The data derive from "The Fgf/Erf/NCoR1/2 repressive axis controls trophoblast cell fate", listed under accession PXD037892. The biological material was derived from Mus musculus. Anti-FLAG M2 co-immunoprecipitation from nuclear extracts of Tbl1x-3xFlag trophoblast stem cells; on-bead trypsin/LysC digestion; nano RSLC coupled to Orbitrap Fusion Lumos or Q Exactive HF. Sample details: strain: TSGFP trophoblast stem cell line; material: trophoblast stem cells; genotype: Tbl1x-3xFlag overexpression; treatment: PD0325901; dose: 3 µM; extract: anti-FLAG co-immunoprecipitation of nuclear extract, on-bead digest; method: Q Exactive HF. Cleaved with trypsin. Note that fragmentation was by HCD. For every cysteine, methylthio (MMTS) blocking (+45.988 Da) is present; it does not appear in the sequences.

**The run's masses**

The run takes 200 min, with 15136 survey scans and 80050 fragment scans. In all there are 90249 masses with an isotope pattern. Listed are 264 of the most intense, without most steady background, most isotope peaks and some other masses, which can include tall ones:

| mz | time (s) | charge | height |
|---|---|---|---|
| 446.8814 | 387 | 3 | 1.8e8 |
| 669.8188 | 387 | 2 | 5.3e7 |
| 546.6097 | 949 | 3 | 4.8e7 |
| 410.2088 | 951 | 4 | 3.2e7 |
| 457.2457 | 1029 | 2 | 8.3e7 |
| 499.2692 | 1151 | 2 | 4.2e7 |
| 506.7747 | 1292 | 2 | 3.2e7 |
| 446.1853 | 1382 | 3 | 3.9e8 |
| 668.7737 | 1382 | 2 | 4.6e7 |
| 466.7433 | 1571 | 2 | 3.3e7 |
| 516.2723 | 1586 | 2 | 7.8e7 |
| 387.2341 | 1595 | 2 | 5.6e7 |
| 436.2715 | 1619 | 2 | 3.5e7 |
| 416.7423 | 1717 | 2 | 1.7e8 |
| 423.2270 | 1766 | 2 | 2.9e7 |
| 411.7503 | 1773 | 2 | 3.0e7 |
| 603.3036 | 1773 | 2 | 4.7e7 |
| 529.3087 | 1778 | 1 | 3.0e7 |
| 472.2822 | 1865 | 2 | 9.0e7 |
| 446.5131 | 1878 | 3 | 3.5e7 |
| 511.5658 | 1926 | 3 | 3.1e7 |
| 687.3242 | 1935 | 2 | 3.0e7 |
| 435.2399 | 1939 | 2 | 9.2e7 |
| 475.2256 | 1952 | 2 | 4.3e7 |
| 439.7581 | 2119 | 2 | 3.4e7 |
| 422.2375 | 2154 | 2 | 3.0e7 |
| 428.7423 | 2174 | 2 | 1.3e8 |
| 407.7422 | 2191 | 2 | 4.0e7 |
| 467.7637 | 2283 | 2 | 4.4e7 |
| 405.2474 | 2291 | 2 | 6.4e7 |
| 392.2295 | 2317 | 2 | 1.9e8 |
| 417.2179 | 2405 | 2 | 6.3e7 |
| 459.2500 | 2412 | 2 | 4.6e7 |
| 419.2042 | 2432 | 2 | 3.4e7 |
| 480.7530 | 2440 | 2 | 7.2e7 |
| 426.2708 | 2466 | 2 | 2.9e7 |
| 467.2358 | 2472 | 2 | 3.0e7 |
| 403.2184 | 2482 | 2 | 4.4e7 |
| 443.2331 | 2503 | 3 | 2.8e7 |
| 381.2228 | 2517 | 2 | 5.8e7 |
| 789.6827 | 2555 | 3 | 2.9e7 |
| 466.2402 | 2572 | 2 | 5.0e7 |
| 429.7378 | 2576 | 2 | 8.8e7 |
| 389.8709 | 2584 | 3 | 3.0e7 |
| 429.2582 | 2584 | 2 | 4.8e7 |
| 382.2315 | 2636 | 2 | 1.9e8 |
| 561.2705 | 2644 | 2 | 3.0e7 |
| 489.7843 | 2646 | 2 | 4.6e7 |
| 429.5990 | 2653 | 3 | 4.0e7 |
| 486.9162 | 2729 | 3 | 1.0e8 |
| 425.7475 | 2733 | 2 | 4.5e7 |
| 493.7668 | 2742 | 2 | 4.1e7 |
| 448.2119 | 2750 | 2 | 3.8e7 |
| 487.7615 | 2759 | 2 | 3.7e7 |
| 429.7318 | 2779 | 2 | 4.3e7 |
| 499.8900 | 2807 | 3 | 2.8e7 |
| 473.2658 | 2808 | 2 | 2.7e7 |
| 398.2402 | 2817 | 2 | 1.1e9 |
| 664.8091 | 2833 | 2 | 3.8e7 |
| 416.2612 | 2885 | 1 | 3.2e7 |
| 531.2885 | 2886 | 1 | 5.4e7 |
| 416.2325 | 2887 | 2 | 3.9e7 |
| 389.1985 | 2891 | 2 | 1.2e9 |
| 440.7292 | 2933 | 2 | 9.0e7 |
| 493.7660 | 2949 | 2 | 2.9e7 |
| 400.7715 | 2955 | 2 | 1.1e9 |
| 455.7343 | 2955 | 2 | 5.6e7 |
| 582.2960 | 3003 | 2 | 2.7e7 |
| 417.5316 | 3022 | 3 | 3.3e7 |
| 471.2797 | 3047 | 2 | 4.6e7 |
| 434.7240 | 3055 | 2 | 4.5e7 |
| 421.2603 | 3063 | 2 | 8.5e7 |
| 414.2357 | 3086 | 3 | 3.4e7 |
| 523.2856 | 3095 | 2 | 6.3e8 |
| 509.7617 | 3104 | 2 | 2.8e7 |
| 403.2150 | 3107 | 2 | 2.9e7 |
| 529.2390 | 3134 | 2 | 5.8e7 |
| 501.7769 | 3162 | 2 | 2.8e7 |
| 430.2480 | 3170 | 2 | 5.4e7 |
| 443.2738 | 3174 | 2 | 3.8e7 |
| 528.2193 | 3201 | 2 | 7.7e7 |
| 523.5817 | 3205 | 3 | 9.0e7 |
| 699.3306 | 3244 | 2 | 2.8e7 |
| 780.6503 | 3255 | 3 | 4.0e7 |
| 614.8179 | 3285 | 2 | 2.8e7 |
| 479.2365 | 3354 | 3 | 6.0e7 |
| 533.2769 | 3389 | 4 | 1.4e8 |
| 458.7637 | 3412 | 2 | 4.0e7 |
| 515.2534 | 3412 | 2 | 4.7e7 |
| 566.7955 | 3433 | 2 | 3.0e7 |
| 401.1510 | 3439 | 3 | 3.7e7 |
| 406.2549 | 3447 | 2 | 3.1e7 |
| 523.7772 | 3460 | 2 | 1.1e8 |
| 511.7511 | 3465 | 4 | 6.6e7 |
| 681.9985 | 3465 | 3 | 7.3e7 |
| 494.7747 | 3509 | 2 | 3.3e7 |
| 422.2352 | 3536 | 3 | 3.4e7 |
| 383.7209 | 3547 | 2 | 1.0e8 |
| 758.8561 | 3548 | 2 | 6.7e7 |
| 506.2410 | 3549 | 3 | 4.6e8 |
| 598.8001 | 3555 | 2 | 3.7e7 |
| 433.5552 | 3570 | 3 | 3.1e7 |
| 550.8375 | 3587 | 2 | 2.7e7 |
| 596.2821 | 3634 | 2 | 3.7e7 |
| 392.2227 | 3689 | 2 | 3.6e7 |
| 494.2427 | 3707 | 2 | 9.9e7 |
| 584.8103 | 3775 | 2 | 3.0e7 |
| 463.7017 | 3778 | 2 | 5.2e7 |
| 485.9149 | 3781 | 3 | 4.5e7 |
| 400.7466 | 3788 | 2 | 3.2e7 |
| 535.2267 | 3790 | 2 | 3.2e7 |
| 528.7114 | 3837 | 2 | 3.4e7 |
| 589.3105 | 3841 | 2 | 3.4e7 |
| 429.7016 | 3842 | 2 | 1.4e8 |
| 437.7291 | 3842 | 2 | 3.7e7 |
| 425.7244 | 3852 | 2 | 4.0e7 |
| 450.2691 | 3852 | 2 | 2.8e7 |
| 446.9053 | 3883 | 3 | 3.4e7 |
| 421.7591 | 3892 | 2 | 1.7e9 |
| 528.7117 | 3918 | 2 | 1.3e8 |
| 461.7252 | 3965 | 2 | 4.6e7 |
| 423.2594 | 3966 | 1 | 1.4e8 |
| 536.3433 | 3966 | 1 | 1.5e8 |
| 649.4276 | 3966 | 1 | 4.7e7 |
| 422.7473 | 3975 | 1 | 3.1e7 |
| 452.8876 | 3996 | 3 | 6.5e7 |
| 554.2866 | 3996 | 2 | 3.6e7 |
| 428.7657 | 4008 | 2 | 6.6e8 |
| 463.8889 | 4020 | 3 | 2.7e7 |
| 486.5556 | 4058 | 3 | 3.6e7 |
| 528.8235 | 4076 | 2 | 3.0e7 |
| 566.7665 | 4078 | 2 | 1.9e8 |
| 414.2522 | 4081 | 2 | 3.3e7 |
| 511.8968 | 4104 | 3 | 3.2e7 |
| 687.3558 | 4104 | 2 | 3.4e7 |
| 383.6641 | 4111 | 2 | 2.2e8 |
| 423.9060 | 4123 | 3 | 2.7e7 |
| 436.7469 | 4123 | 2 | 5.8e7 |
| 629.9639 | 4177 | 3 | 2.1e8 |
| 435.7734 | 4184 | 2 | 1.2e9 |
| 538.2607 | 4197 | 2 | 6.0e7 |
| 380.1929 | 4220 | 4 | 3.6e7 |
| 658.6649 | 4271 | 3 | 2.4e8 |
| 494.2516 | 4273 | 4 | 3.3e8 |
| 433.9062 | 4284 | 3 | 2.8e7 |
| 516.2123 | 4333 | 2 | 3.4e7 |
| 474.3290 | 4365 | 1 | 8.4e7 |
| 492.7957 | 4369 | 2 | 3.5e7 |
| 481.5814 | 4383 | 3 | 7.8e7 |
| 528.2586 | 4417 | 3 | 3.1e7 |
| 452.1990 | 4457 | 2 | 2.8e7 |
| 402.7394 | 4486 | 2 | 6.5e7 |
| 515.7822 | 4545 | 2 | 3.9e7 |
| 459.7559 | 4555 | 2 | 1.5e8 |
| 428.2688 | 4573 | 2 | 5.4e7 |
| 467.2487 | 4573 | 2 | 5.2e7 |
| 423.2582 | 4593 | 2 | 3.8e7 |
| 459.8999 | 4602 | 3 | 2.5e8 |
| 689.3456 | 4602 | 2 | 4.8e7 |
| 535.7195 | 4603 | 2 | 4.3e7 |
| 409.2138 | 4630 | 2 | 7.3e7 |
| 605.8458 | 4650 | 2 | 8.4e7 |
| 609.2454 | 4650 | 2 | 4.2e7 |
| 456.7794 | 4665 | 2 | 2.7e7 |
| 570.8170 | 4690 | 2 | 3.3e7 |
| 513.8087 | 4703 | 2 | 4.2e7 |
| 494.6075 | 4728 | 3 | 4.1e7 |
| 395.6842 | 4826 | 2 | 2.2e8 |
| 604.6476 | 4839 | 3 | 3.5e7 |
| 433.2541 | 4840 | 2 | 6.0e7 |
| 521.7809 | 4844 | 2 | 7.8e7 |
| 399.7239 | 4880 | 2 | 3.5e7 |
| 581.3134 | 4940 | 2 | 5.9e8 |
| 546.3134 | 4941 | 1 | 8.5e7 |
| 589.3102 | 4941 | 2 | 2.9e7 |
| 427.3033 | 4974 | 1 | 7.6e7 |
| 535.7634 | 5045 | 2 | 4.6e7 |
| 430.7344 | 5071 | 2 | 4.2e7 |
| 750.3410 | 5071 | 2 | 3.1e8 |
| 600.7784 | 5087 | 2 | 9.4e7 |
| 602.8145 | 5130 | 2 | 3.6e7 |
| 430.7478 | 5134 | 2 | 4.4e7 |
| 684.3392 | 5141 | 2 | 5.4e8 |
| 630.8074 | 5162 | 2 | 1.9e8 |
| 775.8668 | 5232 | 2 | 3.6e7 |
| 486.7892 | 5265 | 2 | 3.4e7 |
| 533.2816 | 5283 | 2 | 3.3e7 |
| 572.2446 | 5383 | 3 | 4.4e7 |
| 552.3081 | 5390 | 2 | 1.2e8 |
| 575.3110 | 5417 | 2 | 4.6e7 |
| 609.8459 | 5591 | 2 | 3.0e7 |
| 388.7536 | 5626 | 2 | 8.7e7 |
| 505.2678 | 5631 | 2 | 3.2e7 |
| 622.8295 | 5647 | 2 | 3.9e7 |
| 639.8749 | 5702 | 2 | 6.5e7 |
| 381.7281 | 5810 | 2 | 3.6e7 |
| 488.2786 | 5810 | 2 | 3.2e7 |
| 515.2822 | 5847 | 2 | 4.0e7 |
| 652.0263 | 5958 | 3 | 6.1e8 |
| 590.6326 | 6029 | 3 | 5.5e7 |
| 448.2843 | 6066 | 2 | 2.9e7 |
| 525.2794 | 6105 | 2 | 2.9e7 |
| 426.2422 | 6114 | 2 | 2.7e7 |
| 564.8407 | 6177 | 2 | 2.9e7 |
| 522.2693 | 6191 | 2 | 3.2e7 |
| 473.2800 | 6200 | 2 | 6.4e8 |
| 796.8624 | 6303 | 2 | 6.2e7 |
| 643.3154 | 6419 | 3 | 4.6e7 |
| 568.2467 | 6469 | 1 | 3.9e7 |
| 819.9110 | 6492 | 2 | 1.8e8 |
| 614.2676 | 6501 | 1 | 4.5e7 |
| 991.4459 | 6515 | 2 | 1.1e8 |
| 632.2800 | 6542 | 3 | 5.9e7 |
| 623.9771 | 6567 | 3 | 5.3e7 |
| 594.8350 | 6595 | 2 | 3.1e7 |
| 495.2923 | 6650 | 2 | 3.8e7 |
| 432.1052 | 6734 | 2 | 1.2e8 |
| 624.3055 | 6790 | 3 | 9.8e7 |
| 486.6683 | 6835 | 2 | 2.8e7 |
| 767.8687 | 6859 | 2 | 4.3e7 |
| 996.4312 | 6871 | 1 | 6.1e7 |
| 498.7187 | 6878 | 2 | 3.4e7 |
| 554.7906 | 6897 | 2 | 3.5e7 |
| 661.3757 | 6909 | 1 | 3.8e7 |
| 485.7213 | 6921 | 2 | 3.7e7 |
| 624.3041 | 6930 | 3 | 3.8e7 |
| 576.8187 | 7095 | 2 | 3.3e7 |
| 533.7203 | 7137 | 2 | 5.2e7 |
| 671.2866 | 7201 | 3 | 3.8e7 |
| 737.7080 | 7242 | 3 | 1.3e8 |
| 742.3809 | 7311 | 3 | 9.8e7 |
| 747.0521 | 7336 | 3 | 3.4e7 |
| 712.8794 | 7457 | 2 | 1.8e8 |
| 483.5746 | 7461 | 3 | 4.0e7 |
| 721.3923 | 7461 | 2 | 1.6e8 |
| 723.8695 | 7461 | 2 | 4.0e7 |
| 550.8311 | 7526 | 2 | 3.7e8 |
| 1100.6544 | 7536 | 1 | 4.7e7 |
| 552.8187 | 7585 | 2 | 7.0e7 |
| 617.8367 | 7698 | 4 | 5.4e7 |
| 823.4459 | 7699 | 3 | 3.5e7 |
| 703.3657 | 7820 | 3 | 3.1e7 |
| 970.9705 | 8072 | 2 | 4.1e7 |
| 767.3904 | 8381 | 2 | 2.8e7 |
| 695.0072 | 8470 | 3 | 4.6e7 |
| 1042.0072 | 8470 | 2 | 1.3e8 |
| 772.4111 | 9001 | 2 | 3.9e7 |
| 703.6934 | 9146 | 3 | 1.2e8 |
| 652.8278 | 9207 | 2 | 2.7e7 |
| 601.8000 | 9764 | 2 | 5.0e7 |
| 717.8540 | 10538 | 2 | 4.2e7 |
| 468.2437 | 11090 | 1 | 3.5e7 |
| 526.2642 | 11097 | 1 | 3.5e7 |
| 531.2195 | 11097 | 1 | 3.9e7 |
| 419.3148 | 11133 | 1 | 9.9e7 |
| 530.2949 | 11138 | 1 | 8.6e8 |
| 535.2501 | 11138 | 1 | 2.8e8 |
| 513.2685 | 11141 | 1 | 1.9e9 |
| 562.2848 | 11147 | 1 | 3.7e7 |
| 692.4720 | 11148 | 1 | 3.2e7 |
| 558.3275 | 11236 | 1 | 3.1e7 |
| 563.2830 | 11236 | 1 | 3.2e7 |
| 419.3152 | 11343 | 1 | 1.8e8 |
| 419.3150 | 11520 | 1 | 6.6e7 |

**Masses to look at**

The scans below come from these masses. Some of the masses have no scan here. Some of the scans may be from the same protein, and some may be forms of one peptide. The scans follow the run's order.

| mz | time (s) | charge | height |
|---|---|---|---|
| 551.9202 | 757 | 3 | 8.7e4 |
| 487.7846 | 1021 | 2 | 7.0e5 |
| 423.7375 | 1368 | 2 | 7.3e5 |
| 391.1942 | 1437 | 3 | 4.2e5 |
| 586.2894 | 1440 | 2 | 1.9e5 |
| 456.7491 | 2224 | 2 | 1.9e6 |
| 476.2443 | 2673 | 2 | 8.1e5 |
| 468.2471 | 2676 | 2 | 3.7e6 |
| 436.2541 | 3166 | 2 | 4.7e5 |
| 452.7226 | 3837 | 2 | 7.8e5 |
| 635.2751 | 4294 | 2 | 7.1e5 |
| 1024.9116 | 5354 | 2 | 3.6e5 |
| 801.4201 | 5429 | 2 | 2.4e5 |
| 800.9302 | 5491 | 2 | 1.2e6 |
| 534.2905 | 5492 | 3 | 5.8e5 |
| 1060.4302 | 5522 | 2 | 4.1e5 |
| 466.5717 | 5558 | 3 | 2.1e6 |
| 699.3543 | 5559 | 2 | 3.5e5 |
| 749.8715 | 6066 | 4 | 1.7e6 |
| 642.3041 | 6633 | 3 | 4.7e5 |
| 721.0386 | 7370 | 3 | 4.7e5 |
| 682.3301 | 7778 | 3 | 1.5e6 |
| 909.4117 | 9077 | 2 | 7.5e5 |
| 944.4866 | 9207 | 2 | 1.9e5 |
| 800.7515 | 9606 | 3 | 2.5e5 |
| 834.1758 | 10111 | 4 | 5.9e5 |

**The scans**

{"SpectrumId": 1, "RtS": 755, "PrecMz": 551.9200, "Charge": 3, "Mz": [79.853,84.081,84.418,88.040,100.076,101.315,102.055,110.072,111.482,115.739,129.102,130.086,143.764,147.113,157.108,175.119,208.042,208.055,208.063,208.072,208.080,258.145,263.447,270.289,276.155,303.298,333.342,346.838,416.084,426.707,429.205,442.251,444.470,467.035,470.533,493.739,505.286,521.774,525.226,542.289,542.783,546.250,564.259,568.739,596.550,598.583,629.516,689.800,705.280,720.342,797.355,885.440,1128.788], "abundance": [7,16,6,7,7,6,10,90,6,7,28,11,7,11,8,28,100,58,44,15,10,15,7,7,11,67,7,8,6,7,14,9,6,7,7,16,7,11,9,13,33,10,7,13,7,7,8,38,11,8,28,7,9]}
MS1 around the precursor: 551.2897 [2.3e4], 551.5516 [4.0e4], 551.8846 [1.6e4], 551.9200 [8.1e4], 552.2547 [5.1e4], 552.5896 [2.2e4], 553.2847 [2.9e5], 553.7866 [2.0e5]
Peak identities: 147.113 is y1, 276.155 is y2, 720.342 is y6, 429.205 is y7++, 797.355 is b7, 525.226 is b9++, 568.739 is b10++, 689.800 is b12++, 129.102 is y1-H2O, 130.086 is y1-NH3, 258.145 is y2-H2O, 546.250 is p-NH3+++, 84.081 is immonium K-NH3, 88.040 is immonium D, 102.055 is immonium E, 110.072 is immonium H
Call: REEASSHHDSLEEK (90%)

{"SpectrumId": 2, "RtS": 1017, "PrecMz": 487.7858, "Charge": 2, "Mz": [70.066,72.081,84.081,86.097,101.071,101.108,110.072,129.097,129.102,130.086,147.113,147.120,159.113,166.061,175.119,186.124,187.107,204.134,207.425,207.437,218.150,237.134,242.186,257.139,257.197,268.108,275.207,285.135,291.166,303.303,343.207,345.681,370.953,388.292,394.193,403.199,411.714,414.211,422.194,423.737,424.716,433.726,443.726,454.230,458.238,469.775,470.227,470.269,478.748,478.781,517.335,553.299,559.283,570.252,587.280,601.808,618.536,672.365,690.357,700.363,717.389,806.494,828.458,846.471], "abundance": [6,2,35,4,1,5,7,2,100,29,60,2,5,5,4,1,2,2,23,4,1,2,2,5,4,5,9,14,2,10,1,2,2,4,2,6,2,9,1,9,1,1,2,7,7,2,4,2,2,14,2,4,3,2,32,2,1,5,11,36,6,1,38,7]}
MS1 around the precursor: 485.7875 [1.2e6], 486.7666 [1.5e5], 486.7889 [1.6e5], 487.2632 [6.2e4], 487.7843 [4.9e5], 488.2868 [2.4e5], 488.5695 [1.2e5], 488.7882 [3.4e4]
Peak identities: 147.113 is y1, 275.207 is y2, 388.292 is y3, 517.335 is y4, 187.107 is b2, 343.207 is b3, 458.238 is b4, 587.280 is b5, 700.363 is b6, 828.458 is b7, 129.102 is y1-H2O, 130.086 is y1-NH3, 257.197 is y2-H2O, 570.252 is b5-NH3, 285.135 is b5-H2O++, 159.113 is a2, 559.283 is a5, 672.365 is a6, 478.781 is p-H2O++, 242.186 is internal IK, 72.081 is immonium V, 84.081 is immonium K-NH3, 86.097 is immonium L/I, 101.108 is immonium K
Call: SVRDEIKK (99%)

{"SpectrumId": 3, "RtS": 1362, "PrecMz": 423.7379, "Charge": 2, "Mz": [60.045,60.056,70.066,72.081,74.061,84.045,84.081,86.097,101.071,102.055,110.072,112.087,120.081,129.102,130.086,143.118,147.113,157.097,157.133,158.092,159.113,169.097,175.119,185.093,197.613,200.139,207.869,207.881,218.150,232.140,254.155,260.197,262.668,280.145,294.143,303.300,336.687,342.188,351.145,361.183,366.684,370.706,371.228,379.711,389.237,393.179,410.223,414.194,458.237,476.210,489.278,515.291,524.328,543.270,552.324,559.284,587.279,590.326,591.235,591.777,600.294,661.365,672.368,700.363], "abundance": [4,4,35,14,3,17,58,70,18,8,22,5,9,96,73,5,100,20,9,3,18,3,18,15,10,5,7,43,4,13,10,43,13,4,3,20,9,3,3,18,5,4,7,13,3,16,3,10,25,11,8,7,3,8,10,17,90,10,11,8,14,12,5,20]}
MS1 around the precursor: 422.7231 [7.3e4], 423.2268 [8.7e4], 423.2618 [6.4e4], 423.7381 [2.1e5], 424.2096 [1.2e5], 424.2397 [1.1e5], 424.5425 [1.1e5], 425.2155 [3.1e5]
Against scan 2, this peptide measures about 128.10 Da lighter. Recurring here: scan 2's b4, b5, b6 and y1. Shifted by that mass: that scan's y3 to 260.197 (y2 here), y4 to 389.237 (y3 here).
Peak identities: 147.113 is y1, 260.197 is y2, 389.237 is y3, 458.237 is b4, 587.279 is b5, 294.143 is b5++, 700.363 is b6, 129.102 is y1-H2O, 130.086 is y1-NH3, 371.228 is y3-H2O, 169.097 is b2-H2O, 60.045 is a1, 159.113 is a2, 559.284 is a5, 672.368 is a6, 72.081 is immonium V, 84.045 is immonium E-H2O, 84.081 is immonium K-NH3, 86.097 is immonium L/I, 102.055 is immonium E, 112.087 is immonium R-NH3
Call: SVRDEIK (85%)

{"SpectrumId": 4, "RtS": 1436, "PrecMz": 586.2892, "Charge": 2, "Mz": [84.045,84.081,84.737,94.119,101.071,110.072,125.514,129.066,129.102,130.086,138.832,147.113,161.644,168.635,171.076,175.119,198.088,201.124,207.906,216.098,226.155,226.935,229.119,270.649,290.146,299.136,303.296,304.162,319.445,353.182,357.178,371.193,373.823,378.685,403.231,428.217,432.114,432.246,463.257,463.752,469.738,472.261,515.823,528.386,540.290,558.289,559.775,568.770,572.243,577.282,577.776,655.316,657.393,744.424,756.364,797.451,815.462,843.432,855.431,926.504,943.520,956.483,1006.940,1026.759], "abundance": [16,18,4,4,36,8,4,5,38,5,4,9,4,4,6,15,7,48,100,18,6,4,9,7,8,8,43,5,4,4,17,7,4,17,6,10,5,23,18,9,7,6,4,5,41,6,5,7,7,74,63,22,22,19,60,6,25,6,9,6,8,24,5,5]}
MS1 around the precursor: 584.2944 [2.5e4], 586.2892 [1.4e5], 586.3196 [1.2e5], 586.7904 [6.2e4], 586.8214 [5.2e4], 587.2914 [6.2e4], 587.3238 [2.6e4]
Peak identities: 175.119 is y1, 304.162 is y2, 403.231 is y3, 540.290 is y4, 655.316 is y5, 756.364 is y6, 378.685 is y6++, 855.431 is y7, 428.217 is y7++, 956.483 is y8, 216.098 is b2, 469.738 is y8-H2O++, 198.088 is b2-H2O, 299.136 is b3-H2O, 101.071 is a1, 577.282 is p-H2O++, 577.776 is p-NH3++, 201.124 is internal TV, 229.119 is internal VE, 84.045 is immonium E-H2O, 110.072 is immonium H
Call: QSTVTDHVER (99%)

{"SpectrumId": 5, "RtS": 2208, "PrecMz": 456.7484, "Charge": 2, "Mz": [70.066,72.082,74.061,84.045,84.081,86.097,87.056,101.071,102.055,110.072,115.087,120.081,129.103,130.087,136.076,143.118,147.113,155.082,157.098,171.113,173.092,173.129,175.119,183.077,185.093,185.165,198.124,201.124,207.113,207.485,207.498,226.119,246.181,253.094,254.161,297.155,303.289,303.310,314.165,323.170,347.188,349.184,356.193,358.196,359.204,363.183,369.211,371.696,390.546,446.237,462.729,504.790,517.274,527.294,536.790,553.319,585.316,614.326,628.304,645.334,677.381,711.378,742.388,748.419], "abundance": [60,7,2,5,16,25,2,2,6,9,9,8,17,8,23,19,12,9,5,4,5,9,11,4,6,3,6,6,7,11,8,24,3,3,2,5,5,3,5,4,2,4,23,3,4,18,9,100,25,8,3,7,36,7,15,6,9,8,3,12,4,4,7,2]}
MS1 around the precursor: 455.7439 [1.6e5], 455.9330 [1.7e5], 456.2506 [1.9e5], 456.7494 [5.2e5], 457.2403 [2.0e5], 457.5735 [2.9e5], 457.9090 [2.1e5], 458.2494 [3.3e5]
Peak identities: 175.119 is y1, 359.204 is y3, 446.237 is y4, 517.274 is y5, 645.334 is y6, 323.170 is y6++, 742.388 is y7, 371.696 is y7++, 171.113 is b2, 628.304 is y6-NH3, 314.165 is y6-H2O++, 363.183 is y7-NH3++, 143.118 is a2, 157.098 is internal SP-CO, 185.093 is internal SP, 198.124 is internal PQ-CO, 226.119 is internal PQ, 297.155 is internal PQA, 70.066 is immonium P, 84.045 is immonium Q-NH3, 86.097 is immonium L/I, 101.071 is immonium Q
Call: GLPQASPSR (99%)

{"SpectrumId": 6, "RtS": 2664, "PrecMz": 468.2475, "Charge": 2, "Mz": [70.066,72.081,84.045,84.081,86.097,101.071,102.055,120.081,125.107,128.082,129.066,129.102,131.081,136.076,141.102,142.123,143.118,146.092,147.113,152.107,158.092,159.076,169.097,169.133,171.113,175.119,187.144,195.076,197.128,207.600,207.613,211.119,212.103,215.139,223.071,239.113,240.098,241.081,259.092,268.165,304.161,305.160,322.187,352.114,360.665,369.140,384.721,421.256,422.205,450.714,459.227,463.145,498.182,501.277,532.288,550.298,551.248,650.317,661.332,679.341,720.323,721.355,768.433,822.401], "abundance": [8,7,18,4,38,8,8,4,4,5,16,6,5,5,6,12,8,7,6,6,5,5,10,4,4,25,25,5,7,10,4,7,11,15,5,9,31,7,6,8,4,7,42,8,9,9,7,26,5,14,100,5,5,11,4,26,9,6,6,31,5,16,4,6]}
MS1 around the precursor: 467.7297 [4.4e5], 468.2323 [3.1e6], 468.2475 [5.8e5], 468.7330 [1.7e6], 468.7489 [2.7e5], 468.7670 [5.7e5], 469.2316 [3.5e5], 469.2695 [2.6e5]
Peak identities: 147.113 is y1, 422.205 is y4, 551.248 is y5, 650.317 is y6, 721.355 is y7, 822.401 is y8, 215.139 is b2, 129.102 is y1-H2O, 197.128 is b2-H2O, 268.165 is b3-H2O, 187.144 is a2, 72.081 is immonium V, 84.045 is immonium E-H2O, 84.081 is immonium K-NH3, 86.097 is immonium L/I, 102.055 is immonium E
Call: LTAVEGSMK (99%)

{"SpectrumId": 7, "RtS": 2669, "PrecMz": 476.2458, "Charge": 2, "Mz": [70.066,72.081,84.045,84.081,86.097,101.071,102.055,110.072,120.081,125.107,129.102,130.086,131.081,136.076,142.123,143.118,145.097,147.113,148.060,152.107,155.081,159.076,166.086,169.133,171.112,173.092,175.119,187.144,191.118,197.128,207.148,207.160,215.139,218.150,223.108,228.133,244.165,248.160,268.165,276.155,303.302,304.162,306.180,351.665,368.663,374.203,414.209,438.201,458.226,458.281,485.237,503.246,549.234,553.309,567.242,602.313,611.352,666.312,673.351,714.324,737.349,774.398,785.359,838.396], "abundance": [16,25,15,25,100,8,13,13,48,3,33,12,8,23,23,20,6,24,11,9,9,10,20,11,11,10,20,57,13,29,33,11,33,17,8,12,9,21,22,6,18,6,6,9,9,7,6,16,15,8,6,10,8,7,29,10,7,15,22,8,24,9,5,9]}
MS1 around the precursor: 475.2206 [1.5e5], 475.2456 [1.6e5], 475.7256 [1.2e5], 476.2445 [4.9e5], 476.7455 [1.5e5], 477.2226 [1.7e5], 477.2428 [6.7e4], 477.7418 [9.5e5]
Against scan 6, the neutral mass is about 16.00 Da heavier. Recurring here: that scan's b2 and y1. Shifted by that mass: that scan's y4 to 438.201, y5 to 567.242, y6 to 666.312, y7 to 737.349, y8 to 838.396.
Peak identities: 147.113 is y1, 438.201 is y4, 567.242 is y5, 666.312 is y6, 737.349 is y7, 838.396 is y8, 215.139 is b2, 129.102 is y1-H2O, 130.086 is y1-NH3, 374.203 is y4-CH4SO, 503.246 is y5-CH4SO, 549.234 is y5-H2O, 602.313 is y6-CH4SO, 673.351 is y7-CH4SO, 774.398 is y8-CH4SO, 197.128 is b2-H2O, 268.165 is b3-H2O, 187.144 is a2, 72.081 is immonium V, 84.045 is immonium E-H2O, 84.081 is immonium K-NH3, 86.097 is immonium L/I, 102.055 is immonium E
Call: LTAVEGSM[+15.9949]K (99%)

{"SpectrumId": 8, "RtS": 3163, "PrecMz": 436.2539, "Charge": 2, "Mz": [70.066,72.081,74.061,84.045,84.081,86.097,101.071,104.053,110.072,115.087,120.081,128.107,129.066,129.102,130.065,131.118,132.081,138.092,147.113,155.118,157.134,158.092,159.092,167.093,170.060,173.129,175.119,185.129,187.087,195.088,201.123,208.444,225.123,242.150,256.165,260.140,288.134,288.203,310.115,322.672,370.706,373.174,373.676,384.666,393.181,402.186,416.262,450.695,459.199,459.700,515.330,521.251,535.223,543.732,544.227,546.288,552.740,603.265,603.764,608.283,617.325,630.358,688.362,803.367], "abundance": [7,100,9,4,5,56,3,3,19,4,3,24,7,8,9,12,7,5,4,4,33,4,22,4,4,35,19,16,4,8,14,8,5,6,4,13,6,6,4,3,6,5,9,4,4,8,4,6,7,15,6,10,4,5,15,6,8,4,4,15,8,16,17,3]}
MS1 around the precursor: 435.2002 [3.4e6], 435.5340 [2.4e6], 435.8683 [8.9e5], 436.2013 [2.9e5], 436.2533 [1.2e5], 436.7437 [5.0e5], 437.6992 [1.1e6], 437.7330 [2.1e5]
Peak identities: 175.119 is y1, 288.203 is y2, 416.262 is y3, 515.330 is y4, 630.358 is y5, 242.150 is b2, 158.092 is y1-NH3, 370.706 is y6-H2O++, 225.123 is b2-NH3, 72.081 is immonium V, 84.045 is immonium Q-NH3, 86.097 is immonium L/I, 101.071 is immonium Q
Call: LQDVQIR (98%)

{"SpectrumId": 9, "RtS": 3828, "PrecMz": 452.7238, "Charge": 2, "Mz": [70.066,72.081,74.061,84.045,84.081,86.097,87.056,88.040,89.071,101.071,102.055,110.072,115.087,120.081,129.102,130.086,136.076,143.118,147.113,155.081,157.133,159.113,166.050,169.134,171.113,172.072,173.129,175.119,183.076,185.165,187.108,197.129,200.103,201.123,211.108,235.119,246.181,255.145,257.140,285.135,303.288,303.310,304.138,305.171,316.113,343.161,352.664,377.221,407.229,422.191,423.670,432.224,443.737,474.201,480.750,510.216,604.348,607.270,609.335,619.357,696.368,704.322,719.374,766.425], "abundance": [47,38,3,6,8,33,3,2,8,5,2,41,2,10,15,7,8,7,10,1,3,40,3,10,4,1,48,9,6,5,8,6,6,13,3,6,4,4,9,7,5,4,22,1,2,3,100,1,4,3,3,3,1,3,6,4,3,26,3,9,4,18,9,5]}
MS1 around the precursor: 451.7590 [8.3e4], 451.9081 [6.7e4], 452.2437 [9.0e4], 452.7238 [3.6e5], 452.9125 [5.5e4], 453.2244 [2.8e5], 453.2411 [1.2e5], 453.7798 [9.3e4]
Peak identities: 175.119 is y1, 510.216 is y4, 607.270 is y5, 304.138 is y5++, 704.322 is y6, 352.664 is y6++, 201.123 is b2, 377.221 is b4-H2O, 74.061 is a1, 173.129 is a2, 159.113 is internal VS-CO, 169.134 is internal VP-CO, 187.108 is internal VS, 197.129 is internal VP, 70.066 is immonium P, 72.081 is immonium V
Call: TVPPCVSR (90%)

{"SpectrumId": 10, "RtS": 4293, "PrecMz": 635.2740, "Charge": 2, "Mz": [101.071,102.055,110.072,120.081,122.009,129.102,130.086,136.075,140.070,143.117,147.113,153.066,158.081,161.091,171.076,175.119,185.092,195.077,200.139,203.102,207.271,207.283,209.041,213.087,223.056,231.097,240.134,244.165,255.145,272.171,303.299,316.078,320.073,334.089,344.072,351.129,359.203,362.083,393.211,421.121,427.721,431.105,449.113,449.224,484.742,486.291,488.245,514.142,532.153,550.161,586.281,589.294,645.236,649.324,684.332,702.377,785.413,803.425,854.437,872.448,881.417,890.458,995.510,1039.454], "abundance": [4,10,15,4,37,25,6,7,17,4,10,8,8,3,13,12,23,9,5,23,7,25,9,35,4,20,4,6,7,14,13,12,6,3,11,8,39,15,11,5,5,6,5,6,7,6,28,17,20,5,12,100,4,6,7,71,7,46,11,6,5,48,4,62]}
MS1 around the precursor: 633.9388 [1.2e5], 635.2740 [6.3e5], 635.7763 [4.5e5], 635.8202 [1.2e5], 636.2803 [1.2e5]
Peak identities: 175.119 is y1, 272.171 is y2, 359.203 is y3, 488.245 is y4, 589.294 is y5, 702.377 is y6, 803.425 is y7, 890.458 is y8, 1039.454 is y9, 231.097 is b2, 255.145 is y2-NH3, 785.413 is y7-H2O, 393.211 is y7-H2O++, 872.448 is y8-H2O, 213.087 is b2-H2O, 362.083 is b3-H2O, 449.113 is b4-H2O, 550.161 is b5-H2O, 102.055 is a1, 203.102 is a2, 185.092 is internal SP
Call: ETCSTLTESPR (99%)

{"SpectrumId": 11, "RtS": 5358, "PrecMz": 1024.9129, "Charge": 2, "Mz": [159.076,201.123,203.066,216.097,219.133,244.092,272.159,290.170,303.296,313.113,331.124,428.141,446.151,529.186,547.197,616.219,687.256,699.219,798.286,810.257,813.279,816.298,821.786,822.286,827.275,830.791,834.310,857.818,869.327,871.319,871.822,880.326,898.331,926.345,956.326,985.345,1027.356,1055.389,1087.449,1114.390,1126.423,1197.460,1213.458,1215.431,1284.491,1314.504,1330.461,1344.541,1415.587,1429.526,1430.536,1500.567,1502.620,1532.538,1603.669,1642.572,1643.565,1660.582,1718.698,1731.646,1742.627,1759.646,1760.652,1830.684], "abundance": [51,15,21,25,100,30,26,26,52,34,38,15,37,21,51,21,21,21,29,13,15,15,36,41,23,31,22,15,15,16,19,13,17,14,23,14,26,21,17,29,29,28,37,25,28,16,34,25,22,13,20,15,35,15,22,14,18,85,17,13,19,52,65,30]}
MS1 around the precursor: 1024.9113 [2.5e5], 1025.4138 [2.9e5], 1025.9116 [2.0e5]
Peak identities: 219.133 is y2, 290.170 is y3, 1087.449 is y10, 1344.541 is y12, 1415.587 is y13, 1502.620 is y14, 1603.669 is y15, 1718.698 is y16, 203.066 is b2, 331.124 is b3, 446.151 is b4, 547.197 is b5, 834.310 is b8, 1660.582 is b15, 830.791 is b15++, 1759.646 is b16, 880.326 is b16++, 1830.684 is b17, 201.123 is y2-H2O, 272.159 is y3-H2O, 313.113 is b3-H2O, 428.141 is b4-H2O, 529.186 is b5-H2O, 616.219 is b6-H2O, 687.256 is b7-H2O, 816.298 is b8-H2O, 1642.572 is b15-H2O, 1643.565 is b15-NH3, 821.786 is b15-H2O++, 822.286 is b15-NH3++, 1742.627 is b16-NH3, 871.319 is b16-H2O++, 871.822 is b16-NH3++, 1731.646 is a16, 159.076 is internal SA, 216.097 is internal SQ, 244.092 is internal QD, 1760.652 is b16 isotope
Call: DSQDTSAEQSDHDDEVASL (99%)

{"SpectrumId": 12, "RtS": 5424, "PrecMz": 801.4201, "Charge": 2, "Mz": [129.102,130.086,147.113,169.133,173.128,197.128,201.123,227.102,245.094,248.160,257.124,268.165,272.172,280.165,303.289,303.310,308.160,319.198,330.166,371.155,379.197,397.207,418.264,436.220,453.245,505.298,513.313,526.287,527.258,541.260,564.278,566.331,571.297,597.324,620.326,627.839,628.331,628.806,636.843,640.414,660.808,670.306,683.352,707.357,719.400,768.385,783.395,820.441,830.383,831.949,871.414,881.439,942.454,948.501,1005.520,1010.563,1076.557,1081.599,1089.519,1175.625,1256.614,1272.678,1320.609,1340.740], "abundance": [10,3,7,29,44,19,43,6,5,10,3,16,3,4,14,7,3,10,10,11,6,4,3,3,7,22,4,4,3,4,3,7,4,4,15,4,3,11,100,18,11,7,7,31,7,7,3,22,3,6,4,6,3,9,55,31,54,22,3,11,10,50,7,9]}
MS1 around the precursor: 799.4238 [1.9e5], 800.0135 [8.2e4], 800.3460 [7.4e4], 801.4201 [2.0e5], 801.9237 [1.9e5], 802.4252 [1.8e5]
Peak identities: 147.113 is y1, 248.160 is y2, 319.198 is y3, 418.264 is y4, 505.298 is y5, 620.326 is y6, 707.357 is y7, 820.441 is y8, 948.501 is y9, 1005.520 is y10, 1076.557 is y11, 1175.625 is y12, 1272.678 is y13, 636.843 is y13++, 201.123 is b2, 330.166 is b3, 526.287 is b5, 597.324 is b6, 129.102 is y1-H2O, 130.086 is y1-NH3, 627.839 is y13-H2O++, 628.331 is y13-NH3++, 173.128 is a2, 169.133 is internal PV-CO, 197.128 is internal PV, 227.102 is internal EP, 257.124 is internal AGQ, 268.165 is internal PVA, 397.207 is internal EPVA, 453.245 is internal PVAGQ, 566.331 is internal PVAGQL
Call: SLEPVAGQLSN[+0.9840]SVATK (99%)

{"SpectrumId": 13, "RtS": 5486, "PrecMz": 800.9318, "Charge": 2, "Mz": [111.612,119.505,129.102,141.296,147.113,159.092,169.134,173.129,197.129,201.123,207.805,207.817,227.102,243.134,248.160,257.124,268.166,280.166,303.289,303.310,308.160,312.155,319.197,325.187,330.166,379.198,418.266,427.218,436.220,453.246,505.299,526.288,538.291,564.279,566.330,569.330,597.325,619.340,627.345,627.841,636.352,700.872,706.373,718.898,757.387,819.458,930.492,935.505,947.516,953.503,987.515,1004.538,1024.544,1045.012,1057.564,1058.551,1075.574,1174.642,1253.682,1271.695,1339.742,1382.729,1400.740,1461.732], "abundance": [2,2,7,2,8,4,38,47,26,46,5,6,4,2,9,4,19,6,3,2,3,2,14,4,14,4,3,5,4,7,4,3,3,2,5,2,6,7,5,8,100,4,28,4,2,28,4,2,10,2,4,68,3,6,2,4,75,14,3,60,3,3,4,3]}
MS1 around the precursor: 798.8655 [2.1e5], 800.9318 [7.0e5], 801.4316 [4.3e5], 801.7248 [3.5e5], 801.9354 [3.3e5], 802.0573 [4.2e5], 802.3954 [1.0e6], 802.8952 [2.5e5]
Against scan 12, the neutral mass is about 0.98 Da lighter. Shared peaks include scan 12's b3, b5, b6, y1, y2, y3, y4 and y5. Shifted by that mass: that scan's y6 to 619.340, y7 to 706.373, y8 to 819.458, y9 to 947.516, y10 to 1004.538.
Peak identities: 147.113 is y1, 248.160 is y2, 319.197 is y3, 418.266 is y4, 505.299 is y5, 619.340 is y6, 706.373 is y7, 819.458 is y8, 947.516 is y9, 1004.538 is y10, 1075.574 is y11, 538.291 is y11++, 1174.642 is y12, 1271.695 is y13, 636.352 is y13++, 1400.740 is y14, 700.872 is y14++, 201.123 is b2, 330.166 is b3, 427.218 is b4, 526.288 is b5, 597.325 is b6, 129.102 is y1-H2O, 930.492 is y9-NH3, 987.515 is y10-NH3, 1057.564 is y11-H2O, 1058.551 is y11-NH3, 1253.682 is y13-H2O, 627.345 is y13-H2O++, 627.841 is y13-NH3++, 1382.729 is y14-H2O, 312.155 is b3-H2O, 173.129 is a2, 569.330 is a6, 169.134 is internal PV-CO, 197.129 is internal PV, 227.102 is internal EP, 243.134 is internal LE, 257.124 is internal AGQ, 268.166 is internal PVA, 325.187 is internal PVAG, 453.246 is internal PVAGQ, 566.330 is internal PVAGQL
Call: SLEPVAGQLSNSVATK (99%)

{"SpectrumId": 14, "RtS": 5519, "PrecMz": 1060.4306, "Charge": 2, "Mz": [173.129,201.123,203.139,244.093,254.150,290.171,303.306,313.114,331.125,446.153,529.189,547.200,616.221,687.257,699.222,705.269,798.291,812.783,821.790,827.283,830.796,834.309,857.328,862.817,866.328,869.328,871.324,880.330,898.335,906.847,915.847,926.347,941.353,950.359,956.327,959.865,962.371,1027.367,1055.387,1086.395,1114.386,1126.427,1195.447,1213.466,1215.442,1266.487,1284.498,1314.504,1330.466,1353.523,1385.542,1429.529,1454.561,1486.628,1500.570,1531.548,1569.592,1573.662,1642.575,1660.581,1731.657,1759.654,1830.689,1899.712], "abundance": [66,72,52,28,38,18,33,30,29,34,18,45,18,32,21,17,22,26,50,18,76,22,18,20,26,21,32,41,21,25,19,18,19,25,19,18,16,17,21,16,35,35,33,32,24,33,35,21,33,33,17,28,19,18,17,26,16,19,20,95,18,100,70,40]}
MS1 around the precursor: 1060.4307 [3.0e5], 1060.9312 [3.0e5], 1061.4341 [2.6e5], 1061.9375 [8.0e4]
Relative to scan 11, this peptide measures about 71.04 Da heavier. Recurring here: scan 11's b4, b5, b8, b15, b15++, b16, b16++ and b17. Shifted by that mass: that scan's y2 to 290.171 (y3 here), y13 to 1486.628 (y14 here), y14 to 1573.662 (y15 here).
Peak identities: 203.139 is y2, 290.171 is y3, 1486.628 is y14, 1573.662 is y15, 331.125 is b3, 446.153 is b4, 547.200 is b5, 705.269 is b7, 834.309 is b8, 962.371 is b9, 1531.548 is b14, 1660.581 is b15, 830.796 is b15++, 1759.654 is b16, 880.330 is b16++, 1830.689 is b17, 915.847 is b17++, 313.114 is b3-H2O, 529.189 is b5-H2O, 616.221 is b6-H2O, 687.257 is b7-H2O, 1642.575 is b15-H2O, 821.790 is b15-H2O++, 871.324 is b16-H2O++, 906.847 is b17-H2O++, 1899.712 is b18-H2O, 950.359 is b18-H2O++, 1731.657 is a16, 173.129 is internal SL-CO, 201.123 is internal SL, 244.093 is internal QD
Call: DSQDTSAEQSDHDDEVASLA (99%)

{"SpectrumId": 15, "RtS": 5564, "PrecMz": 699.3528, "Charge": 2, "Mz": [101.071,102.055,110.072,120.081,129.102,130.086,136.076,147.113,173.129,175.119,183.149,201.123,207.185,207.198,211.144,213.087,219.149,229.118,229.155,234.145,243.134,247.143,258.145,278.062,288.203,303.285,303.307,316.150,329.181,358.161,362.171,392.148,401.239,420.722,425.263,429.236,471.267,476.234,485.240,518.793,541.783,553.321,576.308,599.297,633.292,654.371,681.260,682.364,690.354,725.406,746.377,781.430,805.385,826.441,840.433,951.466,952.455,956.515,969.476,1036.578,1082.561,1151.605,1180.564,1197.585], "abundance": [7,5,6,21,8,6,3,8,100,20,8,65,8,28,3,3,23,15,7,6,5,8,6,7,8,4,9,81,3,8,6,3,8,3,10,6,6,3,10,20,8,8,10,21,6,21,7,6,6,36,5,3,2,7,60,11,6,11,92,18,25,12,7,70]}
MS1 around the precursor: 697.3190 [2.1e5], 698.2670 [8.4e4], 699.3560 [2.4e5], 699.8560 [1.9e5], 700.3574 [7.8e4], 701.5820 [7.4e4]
Peak identities: 175.119 is y1, 288.203 is y2, 425.263 is y3, 553.321 is y4, 654.371 is y5, 725.406 is y6, 840.433 is y7, 420.722 is y7++, 969.476 is y8, 485.240 is y8++, 1082.561 is y9, 541.783 is y9++, 1197.585 is y10, 599.297 is y10++, 201.123 is b2, 316.150 is b3, 429.236 is b4, 951.466 is y8-H2O, 952.455 is y8-NH3, 476.234 is y8-H2O++, 1180.564 is y10-NH3, 173.129 is a2, 401.239 is a4, 690.354 is p-H2O++, 229.118 is internal ID, 243.134 is internal IE, 358.161 is internal DIE, 101.071 is immonium Q, 102.055 is immonium E, 110.072 is immonium H
Call: SIDIEDATQHLR (99%)

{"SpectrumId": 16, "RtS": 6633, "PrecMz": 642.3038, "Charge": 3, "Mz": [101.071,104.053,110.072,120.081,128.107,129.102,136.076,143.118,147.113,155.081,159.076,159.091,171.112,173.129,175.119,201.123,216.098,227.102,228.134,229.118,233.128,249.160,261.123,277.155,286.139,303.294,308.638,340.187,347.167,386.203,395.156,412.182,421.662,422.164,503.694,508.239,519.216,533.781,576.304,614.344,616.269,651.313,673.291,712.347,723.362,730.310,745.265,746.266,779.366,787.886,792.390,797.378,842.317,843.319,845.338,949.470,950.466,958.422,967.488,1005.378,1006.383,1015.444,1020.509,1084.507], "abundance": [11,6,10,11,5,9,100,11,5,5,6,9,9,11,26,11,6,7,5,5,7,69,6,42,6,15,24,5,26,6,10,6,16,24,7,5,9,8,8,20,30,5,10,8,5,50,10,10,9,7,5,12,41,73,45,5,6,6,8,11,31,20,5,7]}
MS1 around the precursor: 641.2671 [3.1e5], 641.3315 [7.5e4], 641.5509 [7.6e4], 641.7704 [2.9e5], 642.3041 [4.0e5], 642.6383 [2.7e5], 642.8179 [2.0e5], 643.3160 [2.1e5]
Peak identities: 175.119 is y1, 347.167 is y3, 519.216 is y5, 616.269 is y6, 308.638 is y6++, 673.291 is y7, 730.310 is y8, 845.338 is y9, 958.422 is y10, 1015.444 is y11, 412.182 is b4, 797.378 is b8, 967.488 is b10, 395.156 is b4-NH3, 508.239 is b5-NH3, 651.313 is b7-H2O, 779.366 is b8-H2O, 949.470 is b10-H2O, 950.466 is b10-NH3, 101.071 is a1, 286.139 is internal GLD, 340.187 is internal PEL, 386.203 is internal LGSQ
Call: QGPELGSQLGLDGGPGDGDR (99%)

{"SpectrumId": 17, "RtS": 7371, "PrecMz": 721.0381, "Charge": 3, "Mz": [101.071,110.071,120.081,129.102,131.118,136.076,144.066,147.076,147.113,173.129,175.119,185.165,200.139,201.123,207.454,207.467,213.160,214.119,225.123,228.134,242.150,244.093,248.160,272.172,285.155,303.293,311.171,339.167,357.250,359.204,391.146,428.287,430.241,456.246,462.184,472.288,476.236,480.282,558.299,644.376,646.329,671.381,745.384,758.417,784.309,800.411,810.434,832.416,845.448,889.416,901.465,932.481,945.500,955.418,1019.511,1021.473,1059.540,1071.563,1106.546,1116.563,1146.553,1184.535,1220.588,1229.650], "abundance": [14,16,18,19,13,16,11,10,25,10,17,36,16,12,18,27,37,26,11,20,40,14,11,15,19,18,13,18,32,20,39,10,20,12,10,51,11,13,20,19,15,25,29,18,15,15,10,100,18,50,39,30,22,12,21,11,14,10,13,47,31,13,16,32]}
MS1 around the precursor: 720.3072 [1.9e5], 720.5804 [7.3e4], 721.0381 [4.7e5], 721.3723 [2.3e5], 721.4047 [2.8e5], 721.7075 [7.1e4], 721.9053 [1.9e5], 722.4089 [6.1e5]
Peak identities: 175.119 is y1, 272.172 is y2, 359.204 is y3, 430.241 is y4, 558.299 is y5, 671.381 is y6, 758.417 is y7, 845.448 is y8, 932.481 is y9, 1019.511 is y10, 1106.546 is y11, 1220.588 is y12, 242.150 is b2, 225.123 is b2-NH3, 810.434 is b8-H2O, 101.071 is immonium Q
Call: LQLDGSLTLNSSSSSLQASPR (99%)
Probable second peptide in the scan: LVLGNISGTDPLSR, 2+, precursor 721.40. Ions: 213.160 is b2, 472.288 is y4, 745.384 is y7, 832.416 is y8, 945.500 is y9, 1059.540 is y10, 1116.563 is y11, 1229.650 is y12

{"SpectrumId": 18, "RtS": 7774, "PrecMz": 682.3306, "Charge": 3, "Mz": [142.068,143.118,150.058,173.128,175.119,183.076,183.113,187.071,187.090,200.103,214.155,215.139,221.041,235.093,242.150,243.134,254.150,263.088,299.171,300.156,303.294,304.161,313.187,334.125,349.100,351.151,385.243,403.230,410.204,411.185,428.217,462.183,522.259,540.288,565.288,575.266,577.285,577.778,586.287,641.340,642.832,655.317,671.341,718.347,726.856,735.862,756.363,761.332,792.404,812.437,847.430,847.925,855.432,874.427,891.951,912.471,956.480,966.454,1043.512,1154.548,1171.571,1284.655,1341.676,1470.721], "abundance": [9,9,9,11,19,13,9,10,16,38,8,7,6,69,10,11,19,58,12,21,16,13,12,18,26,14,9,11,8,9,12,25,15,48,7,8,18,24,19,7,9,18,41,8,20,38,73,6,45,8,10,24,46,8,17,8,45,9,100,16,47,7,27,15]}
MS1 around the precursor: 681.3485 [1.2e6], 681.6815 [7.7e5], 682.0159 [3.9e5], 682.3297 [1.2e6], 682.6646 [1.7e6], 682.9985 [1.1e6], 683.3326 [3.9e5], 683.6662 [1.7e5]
Compared with scan 4, this peptide measures about 873.41 Da heavier. Shared peaks include scan 4's y2, y3, y4, y5, y6, y7, y7++ and y8.
Peak identities: 175.119 is y1, 304.161 is y2, 403.230 is y3, 540.288 is y4, 655.317 is y5, 756.363 is y6, 855.432 is y7, 428.217 is y7++, 956.480 is y8, 1043.512 is y9, 522.259 is y9++, 1171.571 is y10, 586.287 is y10++, 1284.655 is y11, 642.832 is y11++, 1341.676 is y12, 671.341 is y12++, 1470.721 is y13, 735.862 is y13++, 792.404 is y14++, 891.951 is y16++, 966.454 is y17++, 263.088 is b2, 334.125 is b3, 462.183 is b4, 575.266 is b5, 761.332 is b7, 1154.548 is y10-NH3, 577.285 is y10-H2O++, 577.778 is y10-NH3++, 726.856 is y13-H2O++, 847.430 is y15-H2O++, 847.925 is y15-NH3++, 235.093 is a2, 187.071 is internal EG, 200.103 is internal AQ, 214.155 is internal QL-CO, 215.139 is internal LE-CO, 221.041 is internal CA, 242.150 is internal QL, 243.134 is internal LE, 299.171 is internal GLQ, 300.156 is internal LEG, 313.187 is internal AQL, 349.100 is internal CAQ
Call: LCAQLEGLQSTVTDHVER (99%)

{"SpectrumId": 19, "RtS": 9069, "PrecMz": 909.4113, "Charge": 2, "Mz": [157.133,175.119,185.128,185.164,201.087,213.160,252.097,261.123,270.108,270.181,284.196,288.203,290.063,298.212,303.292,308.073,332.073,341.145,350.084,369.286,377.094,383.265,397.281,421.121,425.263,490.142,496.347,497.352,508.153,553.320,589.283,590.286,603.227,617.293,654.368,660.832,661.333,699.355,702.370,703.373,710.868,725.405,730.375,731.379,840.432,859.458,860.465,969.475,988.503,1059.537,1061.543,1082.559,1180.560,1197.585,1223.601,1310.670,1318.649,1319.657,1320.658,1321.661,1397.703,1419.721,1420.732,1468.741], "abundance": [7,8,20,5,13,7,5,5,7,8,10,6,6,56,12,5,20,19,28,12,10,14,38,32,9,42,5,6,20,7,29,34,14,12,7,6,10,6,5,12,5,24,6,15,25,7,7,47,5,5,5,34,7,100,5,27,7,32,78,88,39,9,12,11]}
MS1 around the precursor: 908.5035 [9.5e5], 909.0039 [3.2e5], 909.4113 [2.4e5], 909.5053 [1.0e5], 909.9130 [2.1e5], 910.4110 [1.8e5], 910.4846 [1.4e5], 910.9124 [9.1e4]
Compared with scan 15, this peptide measures about 420.12 Da heavier. Recurring here: scan 15's y3, y4, y5, y6, y7, y8, y9 and y10.
Peak identities: 175.119 is y1, 288.203 is y2, 425.263 is y3, 553.320 is y4, 654.368 is y5, 725.405 is y6, 840.432 is y7, 969.475 is y8, 1082.559 is y9, 1197.585 is y10, 1310.670 is y11, 1397.703 is y12, 699.355 is y12++, 1468.741 is y13, 201.087 is b2, 350.084 is b3, 421.121 is b4, 508.153 is b5, 1180.560 is y10-NH3, 590.286 is y10-H2O++, 332.073 is b3-H2O, 490.142 is b5-H2O, 603.227 is b6-H2O, 290.063 is internal SCA-H2O, 308.073 is internal SCA
Call: [+42.0106]-ASCASIDIEDATQHLR (99%)

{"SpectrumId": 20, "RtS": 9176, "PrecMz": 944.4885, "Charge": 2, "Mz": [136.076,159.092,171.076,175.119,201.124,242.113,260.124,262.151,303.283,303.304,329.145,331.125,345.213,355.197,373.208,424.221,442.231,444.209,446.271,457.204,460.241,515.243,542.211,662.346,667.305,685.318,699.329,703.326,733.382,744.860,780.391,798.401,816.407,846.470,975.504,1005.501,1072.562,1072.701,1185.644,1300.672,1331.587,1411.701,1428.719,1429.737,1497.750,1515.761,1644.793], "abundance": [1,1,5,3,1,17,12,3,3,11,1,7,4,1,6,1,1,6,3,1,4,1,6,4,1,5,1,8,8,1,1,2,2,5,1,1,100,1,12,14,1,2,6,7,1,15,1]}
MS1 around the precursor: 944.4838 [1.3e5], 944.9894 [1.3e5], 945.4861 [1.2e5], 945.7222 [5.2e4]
Peak identities: 175.119 is y1, 262.151 is y2, 446.271 is y4, 662.346 is y6, 733.382 is y7, 846.470 is y8, 975.504 is y9, 1072.562 is y10, 1185.644 is y11, 1300.672 is y12, 1428.719 is y13, 1515.761 is y14, 260.124 is b3, 373.208 is b4, 460.241 is b5, 703.326 is b7, 816.407 is b8, 1411.701 is y13-NH3, 1497.750 is y14-H2O, 171.076 is b2-H2O, 242.113 is b3-H2O, 355.197 is b4-H2O, 442.231 is b5-H2O, 685.318 is b7-H2O, 798.401 is b8-H2O, 345.213 is a4, 201.124 is internal LS, 331.125 is internal SQD, 444.209 is internal LSQD
Call: STALSQDIPEIASEALSR (99%)

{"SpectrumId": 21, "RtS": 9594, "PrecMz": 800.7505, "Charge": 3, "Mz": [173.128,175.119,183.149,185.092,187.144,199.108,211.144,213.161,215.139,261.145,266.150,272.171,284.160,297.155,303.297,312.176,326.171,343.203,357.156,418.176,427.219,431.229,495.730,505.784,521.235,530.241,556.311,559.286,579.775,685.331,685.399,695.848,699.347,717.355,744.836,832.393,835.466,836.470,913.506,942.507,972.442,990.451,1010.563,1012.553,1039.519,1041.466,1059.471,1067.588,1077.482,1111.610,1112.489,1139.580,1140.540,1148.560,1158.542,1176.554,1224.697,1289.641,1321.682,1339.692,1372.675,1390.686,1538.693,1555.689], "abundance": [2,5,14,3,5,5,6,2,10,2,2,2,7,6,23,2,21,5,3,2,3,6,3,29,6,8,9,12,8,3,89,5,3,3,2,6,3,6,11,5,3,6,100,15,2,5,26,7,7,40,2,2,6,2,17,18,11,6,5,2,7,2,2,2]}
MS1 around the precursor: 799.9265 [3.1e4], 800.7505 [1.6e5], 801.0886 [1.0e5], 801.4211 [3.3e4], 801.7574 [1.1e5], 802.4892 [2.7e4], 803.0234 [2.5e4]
Peak identities: 175.119 is y1, 685.399 is y6, 343.203 is y6++, 913.506 is y8, 1010.563 is y9, 505.784 is y9++, 1111.610 is y10, 556.311 is y10++, 1224.697 is y11, 185.092 is b2, 284.160 is b3, 431.229 is b4, 559.286 is b5, 717.355 is b7, 266.150 is b3-H2O, 699.347 is b7-H2O, 972.442 is b10-NH3, 1059.471 is b11-NH3, 1158.542 is b12-NH3, 1372.675 is b14-NH3, 183.149 is internal PL-CO, 187.144 is internal IT-CO, 199.108 is internal TP, 211.144 is internal PL, 213.161 is internal VI, 215.139 is internal IT, 326.171 is internal PLD, 427.219 is internal TPLD
Call: PSVFQGTNGTSVITPLDPTAQLR picked at isotope +1 (90%)

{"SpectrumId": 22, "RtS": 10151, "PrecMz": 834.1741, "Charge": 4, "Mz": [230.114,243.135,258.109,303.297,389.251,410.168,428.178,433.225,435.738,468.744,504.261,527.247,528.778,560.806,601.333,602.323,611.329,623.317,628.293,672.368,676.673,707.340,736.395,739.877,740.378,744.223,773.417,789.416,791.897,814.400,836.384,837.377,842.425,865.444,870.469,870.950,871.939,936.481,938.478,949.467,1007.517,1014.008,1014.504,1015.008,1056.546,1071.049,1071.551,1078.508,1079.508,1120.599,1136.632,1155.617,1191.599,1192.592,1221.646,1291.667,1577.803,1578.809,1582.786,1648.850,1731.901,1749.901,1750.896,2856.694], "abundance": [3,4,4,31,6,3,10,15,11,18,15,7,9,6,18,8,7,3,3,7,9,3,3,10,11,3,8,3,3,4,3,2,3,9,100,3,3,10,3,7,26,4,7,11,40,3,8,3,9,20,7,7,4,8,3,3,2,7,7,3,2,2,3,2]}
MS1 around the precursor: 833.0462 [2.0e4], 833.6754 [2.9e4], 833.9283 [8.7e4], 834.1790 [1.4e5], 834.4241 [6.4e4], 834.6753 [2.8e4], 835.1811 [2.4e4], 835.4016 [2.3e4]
Peak identities: 389.251 is y3, 601.333 is y5, 672.368 is y6, 773.417 is y7, 870.469 is y8, 435.738 is y8++, 1056.546 is y9, 528.778 is y9++, 1155.617 is y10, 1582.786 is y14, 791.897 is y14++, 842.425 is y15++, 623.317 is b6, 736.395 is b7, 865.444 is b8, 433.225 is b8++, 936.481 is b9, 468.744 is b9++, 1007.517 is b10, 504.261 is b10++, 1120.599 is b11, 560.806 is b11++, 1221.646 is b12, 611.329 is b12++, 739.877 is b14++, 1577.803 is b15, 789.416 is b15++, 1648.850 is b16, 1749.901 is b17, 602.323 is b12-H2O++, 1731.901 is b17-H2O, 230.114 is internal TQ, 243.135 is internal LE, 258.109 is internal QE, 428.178 is internal PDSQ, 527.247 is internal PDSQV, 740.378 is b14++ isotope, 1578.809 is b15 isotope, 1750.896 is b17 isotope
Call: HSTPSLLEAALTQEVATPDSQVWPTAPDITR picked at isotope +2 (99%)

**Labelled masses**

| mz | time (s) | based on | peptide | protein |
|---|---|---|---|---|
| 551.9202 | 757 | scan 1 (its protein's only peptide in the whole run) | REEASSHHDSLEEK | Slx4 (rests on one peptide) |
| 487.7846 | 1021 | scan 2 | SVRDEIKK | Edc4 |
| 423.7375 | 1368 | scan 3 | SVRDEIK | Edc4 |
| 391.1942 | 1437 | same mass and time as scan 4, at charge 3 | QSTVTDHVER | Edc4 |
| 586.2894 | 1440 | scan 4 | QSTVTDHVER | Edc4 |
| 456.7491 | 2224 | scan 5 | GLPQASPSR | Edc4 |
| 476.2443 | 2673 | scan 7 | LTAVEGSM[+15.9949]K | Edc4 |
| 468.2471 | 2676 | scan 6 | LTAVEGSMK | Edc4 |
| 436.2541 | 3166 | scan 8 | LQDVQIR | Edc4 (or a close relative) |
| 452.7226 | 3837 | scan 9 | TVPPCVSR | Edc4 |
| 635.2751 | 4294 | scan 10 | ETCSTLTESPR | Edc4 |
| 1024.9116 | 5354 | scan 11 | DSQDTSAEQSDHDDEVASL | Edc4 |
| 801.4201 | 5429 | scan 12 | SLEPVAGQLSN[+0.9840]SVATK | Edc4 |
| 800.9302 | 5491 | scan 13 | SLEPVAGQLSNSVATK | Edc4 |
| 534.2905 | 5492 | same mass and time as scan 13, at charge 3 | SLEPVAGQLSNSVATK | Edc4 |
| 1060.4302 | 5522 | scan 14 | DSQDTSAEQSDHDDEVASLA | Edc4 |
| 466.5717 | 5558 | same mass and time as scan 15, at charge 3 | SIDIEDATQHLR | Edc4 |
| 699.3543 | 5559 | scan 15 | SIDIEDATQHLR | Edc4 |
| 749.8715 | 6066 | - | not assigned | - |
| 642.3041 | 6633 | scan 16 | QGPELGSQLGLDGGPGDGDR | Edc4 |
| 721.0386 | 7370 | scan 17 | LQLDGSLTLNSSSSSLQASPR | Edc4 |
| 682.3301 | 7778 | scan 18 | LCAQLEGLQSTVTDHVER | Edc4 |
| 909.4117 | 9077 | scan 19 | [+42.0106]-ASCASIDIEDATQHLR | Edc4 |
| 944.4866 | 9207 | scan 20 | STALSQDIPEIASEALSR | Edc4 |
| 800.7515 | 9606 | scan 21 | PSVFQGTNGTSVITPLDPTAQLR picked at isotope +1 | - |
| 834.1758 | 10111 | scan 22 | HSTPSLLEAALTQEVATPDSQVWPTAPDITR picked at isotope +2 | Edc4 |

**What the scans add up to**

- Scans 2, 3, 4, 5, 6, 7, 8, 9, 10, 11, 12, 13, 14, 15, 16, 17, 18, 19, 20 and 22: 18 peptides of Enhancer of mRNA-decapping protein 4 (Edc4, Q3UJB9). These scans cover residues 2-17, 516-522, 662-682, 722-730, 741-758, 790-851, 875-894, 980-997 and 1047-1087 of its 1406 residues. 1 of the peptides could also come from a close relative.